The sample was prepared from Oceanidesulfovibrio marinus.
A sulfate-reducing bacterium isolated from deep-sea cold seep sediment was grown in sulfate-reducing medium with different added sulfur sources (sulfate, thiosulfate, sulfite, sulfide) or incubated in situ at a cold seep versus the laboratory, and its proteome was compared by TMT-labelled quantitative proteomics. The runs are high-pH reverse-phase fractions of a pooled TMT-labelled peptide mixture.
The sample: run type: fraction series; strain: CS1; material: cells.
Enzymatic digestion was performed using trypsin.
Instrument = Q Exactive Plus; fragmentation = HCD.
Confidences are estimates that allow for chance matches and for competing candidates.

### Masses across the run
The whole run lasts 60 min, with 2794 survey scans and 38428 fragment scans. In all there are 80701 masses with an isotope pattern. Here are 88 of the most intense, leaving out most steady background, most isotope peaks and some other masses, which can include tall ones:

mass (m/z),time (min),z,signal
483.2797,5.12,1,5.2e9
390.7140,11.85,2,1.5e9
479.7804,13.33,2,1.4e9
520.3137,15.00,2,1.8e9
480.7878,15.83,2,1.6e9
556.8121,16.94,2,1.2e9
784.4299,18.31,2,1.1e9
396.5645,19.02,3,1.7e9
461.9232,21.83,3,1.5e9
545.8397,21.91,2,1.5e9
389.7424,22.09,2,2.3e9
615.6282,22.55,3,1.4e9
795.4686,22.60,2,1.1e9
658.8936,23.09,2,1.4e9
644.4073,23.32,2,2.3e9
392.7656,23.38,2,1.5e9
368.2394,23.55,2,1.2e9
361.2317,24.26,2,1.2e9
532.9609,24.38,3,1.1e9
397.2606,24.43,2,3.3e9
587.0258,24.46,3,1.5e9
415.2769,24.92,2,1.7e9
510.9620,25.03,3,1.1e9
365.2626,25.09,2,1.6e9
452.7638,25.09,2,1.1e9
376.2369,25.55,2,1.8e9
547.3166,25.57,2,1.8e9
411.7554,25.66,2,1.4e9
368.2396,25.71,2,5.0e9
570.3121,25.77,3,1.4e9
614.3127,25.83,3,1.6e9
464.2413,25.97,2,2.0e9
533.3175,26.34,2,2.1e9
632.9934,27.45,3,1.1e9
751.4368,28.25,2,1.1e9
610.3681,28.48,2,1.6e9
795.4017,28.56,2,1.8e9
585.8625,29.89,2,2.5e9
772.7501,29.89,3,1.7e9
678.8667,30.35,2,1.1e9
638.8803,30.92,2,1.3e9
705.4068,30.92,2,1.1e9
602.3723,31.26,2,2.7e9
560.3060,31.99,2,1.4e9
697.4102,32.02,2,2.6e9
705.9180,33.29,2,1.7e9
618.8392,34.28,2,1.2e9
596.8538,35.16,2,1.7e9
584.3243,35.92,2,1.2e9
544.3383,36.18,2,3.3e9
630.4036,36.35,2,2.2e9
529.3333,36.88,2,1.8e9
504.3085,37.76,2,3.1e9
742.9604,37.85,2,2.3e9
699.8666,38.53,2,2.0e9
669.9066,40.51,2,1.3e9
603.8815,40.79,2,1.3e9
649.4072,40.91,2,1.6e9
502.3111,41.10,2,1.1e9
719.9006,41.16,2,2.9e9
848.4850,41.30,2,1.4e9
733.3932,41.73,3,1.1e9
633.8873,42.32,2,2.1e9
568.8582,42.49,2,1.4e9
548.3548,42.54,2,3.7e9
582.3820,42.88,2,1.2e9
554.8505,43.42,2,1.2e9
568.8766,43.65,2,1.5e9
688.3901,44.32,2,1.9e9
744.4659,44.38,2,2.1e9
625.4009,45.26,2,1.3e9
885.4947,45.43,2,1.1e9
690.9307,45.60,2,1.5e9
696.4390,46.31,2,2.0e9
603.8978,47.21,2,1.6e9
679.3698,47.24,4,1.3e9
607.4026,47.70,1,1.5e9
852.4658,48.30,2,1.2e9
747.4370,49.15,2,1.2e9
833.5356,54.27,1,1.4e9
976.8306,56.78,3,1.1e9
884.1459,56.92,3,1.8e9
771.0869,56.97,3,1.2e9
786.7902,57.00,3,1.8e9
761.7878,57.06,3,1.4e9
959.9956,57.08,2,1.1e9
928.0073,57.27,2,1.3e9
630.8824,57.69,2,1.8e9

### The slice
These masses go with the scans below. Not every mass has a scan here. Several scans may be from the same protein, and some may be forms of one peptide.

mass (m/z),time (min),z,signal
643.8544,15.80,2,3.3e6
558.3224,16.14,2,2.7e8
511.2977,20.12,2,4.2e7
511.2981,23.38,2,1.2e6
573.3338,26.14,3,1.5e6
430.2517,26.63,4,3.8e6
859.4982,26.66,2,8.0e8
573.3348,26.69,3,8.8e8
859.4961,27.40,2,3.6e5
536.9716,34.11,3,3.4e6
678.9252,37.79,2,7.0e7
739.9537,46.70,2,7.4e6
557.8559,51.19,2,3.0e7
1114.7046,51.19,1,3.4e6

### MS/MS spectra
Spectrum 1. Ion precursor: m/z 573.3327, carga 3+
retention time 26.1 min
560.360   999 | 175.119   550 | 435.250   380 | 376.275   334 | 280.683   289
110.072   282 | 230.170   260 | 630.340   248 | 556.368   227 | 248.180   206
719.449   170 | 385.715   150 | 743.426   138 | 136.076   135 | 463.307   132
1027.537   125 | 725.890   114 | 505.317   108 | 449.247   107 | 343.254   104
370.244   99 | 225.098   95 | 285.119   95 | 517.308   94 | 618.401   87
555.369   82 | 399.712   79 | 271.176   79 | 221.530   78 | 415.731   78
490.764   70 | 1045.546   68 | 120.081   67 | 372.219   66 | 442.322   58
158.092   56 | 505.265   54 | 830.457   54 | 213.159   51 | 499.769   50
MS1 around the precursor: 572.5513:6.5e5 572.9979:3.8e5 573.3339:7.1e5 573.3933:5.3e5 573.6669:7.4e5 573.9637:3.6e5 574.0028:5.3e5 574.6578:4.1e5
Labelled peaks: 376.275 y1; 463.307 y2; 560.360 y3; 280.683 y3++; 435.250 y11+++; 630.340 b5; 743.426 b6; 830.457 b7; 1045.546 b10; 1027.537 b10-H2O; 230.170 whole tag
Candidate peptides:
1. (tmt)-GAGTNLSGGTIPSK(tmt): near certain

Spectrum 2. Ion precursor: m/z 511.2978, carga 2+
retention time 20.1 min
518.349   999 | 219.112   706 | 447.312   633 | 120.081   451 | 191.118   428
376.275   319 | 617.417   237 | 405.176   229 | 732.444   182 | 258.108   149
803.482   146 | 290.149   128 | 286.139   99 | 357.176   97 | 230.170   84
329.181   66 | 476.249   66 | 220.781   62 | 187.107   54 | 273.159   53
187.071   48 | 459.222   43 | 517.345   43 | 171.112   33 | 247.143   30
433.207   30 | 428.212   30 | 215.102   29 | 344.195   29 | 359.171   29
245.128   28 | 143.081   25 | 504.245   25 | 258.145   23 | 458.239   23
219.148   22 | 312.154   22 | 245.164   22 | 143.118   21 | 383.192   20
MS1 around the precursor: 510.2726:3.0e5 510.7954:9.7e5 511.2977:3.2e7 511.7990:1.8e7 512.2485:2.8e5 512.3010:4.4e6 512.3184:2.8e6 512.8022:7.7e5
Labelled peaks: 376.275 y1; 447.312 y2; 518.349 y3; 617.417 y4; 732.444 y5; 803.482 y6; 219.112 b2; 290.149 b3; 405.176 b4; 504.245 b5; 191.118 a2; 476.249 a5; 143.081 internal-AA; 143.118 internal-VA-CO; 171.112 internal-VA; 187.071 internal-AD; 187.107 internal-DV-CO; 215.102 internal-DV; 258.108 internal-AAD; 286.139 internal-ADV; 357.176 internal-AADV; 120.081 imm F; 230.170 whole tag
Candidate peptides:
1. FAADVAAK(tmt): near certain

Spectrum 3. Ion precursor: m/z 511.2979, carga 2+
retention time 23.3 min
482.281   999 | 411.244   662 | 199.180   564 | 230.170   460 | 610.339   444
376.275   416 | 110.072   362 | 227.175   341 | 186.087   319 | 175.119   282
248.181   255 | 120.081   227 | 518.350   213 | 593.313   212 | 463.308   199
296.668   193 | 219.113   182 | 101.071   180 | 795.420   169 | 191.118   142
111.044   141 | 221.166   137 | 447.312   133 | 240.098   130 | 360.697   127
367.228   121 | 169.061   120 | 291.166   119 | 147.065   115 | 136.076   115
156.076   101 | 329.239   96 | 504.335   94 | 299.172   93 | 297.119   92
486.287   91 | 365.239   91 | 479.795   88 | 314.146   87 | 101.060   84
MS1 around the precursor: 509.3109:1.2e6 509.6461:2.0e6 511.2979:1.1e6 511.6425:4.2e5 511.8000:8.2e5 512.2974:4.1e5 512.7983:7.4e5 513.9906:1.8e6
Same precursor as scan 2, but 3 min later. Shared peaks include scan 2's b2, y1, y2 and y3.
Labelled peaks: 376.275 y1; 447.312 y2; 518.350 y3; 219.113 b2; 191.118 a2; 120.081 imm F; 230.170 whole tag
Candidate peptides:
1. FAADVAAK(tmt): likely

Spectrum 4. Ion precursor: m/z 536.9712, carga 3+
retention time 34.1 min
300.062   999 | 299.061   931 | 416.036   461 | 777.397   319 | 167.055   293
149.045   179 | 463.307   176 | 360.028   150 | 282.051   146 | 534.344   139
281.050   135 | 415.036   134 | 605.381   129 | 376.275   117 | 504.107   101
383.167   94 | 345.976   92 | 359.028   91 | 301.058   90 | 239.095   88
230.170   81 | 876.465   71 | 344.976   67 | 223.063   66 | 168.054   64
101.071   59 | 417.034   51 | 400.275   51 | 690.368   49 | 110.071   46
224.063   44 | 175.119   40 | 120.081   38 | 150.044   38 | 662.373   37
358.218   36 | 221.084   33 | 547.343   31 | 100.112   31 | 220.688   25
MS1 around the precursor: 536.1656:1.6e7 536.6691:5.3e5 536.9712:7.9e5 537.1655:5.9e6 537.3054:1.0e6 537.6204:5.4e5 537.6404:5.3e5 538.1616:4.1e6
Labelled peaks: 376.275 y1; 463.307 y2; 534.344 y3; 605.381 y4; 400.275 b2; 547.343 b3; 662.373 b4; 777.397 b5; 876.465 b6; 358.218 y5-H2O++; 101.071 imm Q; 120.081 imm F; 230.170 whole tag
Candidate peptides:
1. (tmt)-AVFDDVQAASK(tmt): near certain

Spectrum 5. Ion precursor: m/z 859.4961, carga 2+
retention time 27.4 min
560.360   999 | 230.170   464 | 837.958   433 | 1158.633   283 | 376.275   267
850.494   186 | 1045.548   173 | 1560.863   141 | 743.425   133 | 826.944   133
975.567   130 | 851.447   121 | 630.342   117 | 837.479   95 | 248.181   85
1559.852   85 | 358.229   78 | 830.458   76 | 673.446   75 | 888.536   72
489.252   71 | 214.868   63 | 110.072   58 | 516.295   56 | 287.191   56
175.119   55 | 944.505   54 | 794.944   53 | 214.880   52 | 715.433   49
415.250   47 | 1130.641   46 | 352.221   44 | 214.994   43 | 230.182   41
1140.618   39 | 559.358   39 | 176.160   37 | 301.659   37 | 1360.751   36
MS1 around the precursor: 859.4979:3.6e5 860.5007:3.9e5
Same neutral mass as scan 1, at another charge. The peaks in common include that scan's b5, b6, b7, b10, y1 and y3.
Labelled peaks: 376.275 y1; 560.360 y3; 673.446 y4; 888.536 y7; 975.567 y8; 1360.751 y12; 287.191 b1; 358.229 b2; 415.250 b3; 516.295 b4; 630.342 b5; 743.425 b6; 830.458 b7; 944.505 b9; 1045.548 b10; 1158.633 b11; 1140.618 b11-H2O; 715.433 a6; 1130.641 a11; 850.494 parent-H2O++; 230.170 whole tag
Candidate peptides:
1. (tmt)-GAGTNLSGGTIPSK(tmt): near certain

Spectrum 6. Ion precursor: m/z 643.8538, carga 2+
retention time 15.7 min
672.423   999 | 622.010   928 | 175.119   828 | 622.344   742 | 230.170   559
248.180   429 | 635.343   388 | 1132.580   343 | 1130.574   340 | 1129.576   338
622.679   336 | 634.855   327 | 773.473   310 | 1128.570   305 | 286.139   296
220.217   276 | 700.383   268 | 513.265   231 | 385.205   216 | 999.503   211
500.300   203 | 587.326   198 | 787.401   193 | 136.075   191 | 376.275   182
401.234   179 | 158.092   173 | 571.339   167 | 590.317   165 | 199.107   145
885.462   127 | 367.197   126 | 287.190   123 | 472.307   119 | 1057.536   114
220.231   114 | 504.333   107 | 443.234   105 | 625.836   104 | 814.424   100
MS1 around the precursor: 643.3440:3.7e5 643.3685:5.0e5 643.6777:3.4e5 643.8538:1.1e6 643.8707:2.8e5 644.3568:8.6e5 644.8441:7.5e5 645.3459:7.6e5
Labelled peaks: 175.119 y1; 587.326 y6; 787.401 y8; 287.190 b1; 401.234 b2; 500.300 b3; 571.339 b4; 700.383 b5; 814.424 b6; 885.462 b7; 999.503 b9; 158.092 y1-NH3; 385.205 y8-H2O++; 472.307 a3; 635.343 parent-NH3++; 230.170 whole tag
Candidate peptides:
1. (tmt)-GNVAENAGGLR: near certain

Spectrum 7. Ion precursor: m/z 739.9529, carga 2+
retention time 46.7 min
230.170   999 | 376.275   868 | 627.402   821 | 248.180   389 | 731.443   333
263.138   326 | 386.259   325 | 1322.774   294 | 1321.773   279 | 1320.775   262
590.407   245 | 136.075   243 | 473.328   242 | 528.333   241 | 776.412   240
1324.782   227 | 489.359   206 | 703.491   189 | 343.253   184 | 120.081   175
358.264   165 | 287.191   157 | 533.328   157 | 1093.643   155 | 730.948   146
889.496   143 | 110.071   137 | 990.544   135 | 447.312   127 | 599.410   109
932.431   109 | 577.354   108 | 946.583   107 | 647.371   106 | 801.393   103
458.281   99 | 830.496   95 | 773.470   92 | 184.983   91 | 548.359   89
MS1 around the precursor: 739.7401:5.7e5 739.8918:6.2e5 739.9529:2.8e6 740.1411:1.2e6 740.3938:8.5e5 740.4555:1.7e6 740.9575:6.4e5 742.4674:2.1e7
Labelled peaks: 376.275 y1; 489.359 y2; 590.407 y3; 703.491 y4; 946.583 y6; 1093.643 y7; 287.191 b1; 386.259 b2; 533.328 b3; 647.371 b4; 776.412 b5; 889.496 b6; 990.544 b7; 358.264 a2; 730.948 parent-H2O++; 731.443 parent-NH3++; 120.081 imm F; 230.170 whole tag
Candidate peptides:
1. (tmt)-GVFNELTLK(tmt): near certain

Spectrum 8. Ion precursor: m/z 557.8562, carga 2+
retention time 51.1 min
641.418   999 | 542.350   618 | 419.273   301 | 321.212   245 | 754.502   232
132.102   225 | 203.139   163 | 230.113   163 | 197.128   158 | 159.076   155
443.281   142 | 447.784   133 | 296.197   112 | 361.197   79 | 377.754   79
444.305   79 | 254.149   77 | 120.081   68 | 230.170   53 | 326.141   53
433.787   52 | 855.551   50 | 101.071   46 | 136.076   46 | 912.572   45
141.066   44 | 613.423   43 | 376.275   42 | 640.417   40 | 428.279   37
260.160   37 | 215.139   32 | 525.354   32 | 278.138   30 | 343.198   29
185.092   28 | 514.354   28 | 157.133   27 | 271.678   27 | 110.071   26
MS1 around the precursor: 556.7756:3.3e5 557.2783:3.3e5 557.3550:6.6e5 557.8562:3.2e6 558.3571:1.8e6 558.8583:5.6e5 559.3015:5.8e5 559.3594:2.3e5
Labelled peaks: 132.102 y1; 203.139 y2; 260.160 y3; 443.281 b3; 542.350 b4; 641.418 b5; 754.502 b6; 855.551 b7; 912.572 b8; 343.198 y4-H2O; 514.354 a4; 613.423 a5; 141.066 internal-TG-H2O; 159.076 internal-TG; 197.128 internal-LT-H2O; 215.139 internal-LT; 230.113 internal-TGA; 230.170 whole tag
Candidate peptides:
1. (tmt)-GGVVVLTGAL: near certain

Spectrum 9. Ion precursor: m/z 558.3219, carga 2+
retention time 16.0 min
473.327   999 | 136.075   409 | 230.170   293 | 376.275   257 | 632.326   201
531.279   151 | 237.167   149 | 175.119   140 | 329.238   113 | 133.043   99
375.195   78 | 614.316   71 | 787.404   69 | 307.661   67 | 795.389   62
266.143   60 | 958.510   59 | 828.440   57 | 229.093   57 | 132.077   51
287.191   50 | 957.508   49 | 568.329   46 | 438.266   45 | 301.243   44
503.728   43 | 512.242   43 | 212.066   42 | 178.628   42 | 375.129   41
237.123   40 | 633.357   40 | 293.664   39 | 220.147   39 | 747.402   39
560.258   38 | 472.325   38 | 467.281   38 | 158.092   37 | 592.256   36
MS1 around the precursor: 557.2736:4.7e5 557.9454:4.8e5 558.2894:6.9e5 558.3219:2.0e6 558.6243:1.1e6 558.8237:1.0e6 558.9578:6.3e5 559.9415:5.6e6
Compared with scan 6, the neutral mass is about 171.06 Da lighter. The peaks in common include that scan's y1 and y8. Shifted by that mass: that scan's b3 to 329.238 (b1 here), b9 to 828.440 (b7 here).
Labelled peaks: 175.119 y1; 787.404 y8; 329.238 b1; 828.440 b7; 158.092 y1-NH3; 301.243 a1; 230.170 whole tag
Candidate peptides:
1. (tmt)-VAENAGGLR: toss-up

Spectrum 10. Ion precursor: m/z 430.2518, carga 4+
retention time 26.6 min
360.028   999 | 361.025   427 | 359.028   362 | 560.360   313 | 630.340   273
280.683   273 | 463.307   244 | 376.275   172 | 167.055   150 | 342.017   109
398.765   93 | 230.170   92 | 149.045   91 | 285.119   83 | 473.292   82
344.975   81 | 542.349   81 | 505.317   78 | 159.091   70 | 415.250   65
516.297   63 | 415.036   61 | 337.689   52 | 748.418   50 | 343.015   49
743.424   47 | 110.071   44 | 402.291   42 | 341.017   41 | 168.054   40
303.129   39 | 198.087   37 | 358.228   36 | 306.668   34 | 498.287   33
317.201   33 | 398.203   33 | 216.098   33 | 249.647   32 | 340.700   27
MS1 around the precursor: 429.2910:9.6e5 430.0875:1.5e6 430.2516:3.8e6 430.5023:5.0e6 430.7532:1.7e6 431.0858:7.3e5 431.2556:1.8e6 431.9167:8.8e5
The same neutral mass as scan 5, at another charge. The peaks in common include scan 5's b2, b3, b4, b5, b6, y1 and y3.
Labelled peaks: 376.275 y1; 463.307 y2; 560.360 y3; 280.683 y3++; 358.228 b2; 415.250 b3; 516.297 b4; 630.340 b5; 743.424 b6; 542.349 y3-H2O; 498.287 b4-H2O; 198.087 internal-GGT-H2O; 216.098 internal-GGT; 303.129 internal-SGGT; 230.170 whole tag
Candidate peptides:
1. (tmt)-GAGTNLSGGTIPSK(tmt): near certain

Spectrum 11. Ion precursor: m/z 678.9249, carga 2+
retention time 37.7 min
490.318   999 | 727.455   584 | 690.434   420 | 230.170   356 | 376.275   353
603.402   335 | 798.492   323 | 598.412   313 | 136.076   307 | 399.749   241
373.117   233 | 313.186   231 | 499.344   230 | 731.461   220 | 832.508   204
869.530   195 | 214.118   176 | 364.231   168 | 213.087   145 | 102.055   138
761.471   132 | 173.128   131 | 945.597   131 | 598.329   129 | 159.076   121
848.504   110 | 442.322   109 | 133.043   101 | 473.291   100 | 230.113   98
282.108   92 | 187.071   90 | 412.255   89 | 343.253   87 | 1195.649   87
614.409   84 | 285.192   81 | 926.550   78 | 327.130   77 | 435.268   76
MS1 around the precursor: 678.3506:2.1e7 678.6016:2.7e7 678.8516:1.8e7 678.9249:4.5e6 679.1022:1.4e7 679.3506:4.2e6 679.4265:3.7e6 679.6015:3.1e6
Labelled peaks: 376.275 y1; 490.318 y2; 603.402 y3; 731.461 y5; 832.508 y6; 945.597 y7; 214.118 b3; 313.186 b4; 412.255 b5; 285.192 a4; 230.113 internal-TGA; 230.170 whole tag
Candidate peptides:
1. GGVVVLTGALNK(tmt): near certain

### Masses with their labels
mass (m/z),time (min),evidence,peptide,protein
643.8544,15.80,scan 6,(tmt)-GNVAENAGGLR,FAD-binding protein (A0A6P1ZFW2)
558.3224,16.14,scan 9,(tmt)-VAENAGGLR (uncertain),"FAD-binding protein (A0A6P1ZFW2), if the peptide is right"
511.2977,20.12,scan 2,FAADVAAK(tmt),FAD-binding protein (A0A6P1ZFW2)
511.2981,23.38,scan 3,FAADVAAK(tmt) (uncertain),"FAD-binding protein (A0A6P1ZFW2), if the peptide is right"
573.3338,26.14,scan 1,(tmt)-GAGTNLSGGTIPSK(tmt),FAD-binding protein (A0A6P1ZFW2)
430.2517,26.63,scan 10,(tmt)-GAGTNLSGGTIPSK(tmt),FAD-binding protein (A0A6P1ZFW2)
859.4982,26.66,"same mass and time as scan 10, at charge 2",(tmt)-GAGTNLSGGTIPSK(tmt),FAD-binding protein (A0A6P1ZFW2)
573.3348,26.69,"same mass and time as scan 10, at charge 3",(tmt)-GAGTNLSGGTIPSK(tmt),FAD-binding protein (A0A6P1ZFW2)
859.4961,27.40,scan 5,(tmt)-GAGTNLSGGTIPSK(tmt),FAD-binding protein (A0A6P1ZFW2)
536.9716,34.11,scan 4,(tmt)-AVFDDVQAASK(tmt),FAD-binding protein (A0A6P1ZFW2)
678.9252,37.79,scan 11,GGVVVLTGALNK(tmt),FAD-binding protein (A0A6P1ZFW2)
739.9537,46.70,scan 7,(tmt)-GVFNELTLK(tmt),FAD-binding protein (A0A6P1ZFW2)
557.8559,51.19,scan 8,(tmt)-GGVVVLTGAL,FAD-binding protein (A0A6P1ZFW2)
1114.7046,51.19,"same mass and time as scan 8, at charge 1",(tmt)-GGVVVLTGAL,FAD-binding protein (A0A6P1ZFW2)

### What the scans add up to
- Scans 1, 2, 4, 5, 6, 7, 8, 10 and 11: 7 peptides of FAD-binding protein (DQK91_10490, A0A6P1ZFW2). These scans cover residues 71-96, 118-125, 143-153, 204-212 and 225-235 of its 463 residues. Scans 3 and 9 may belong here too.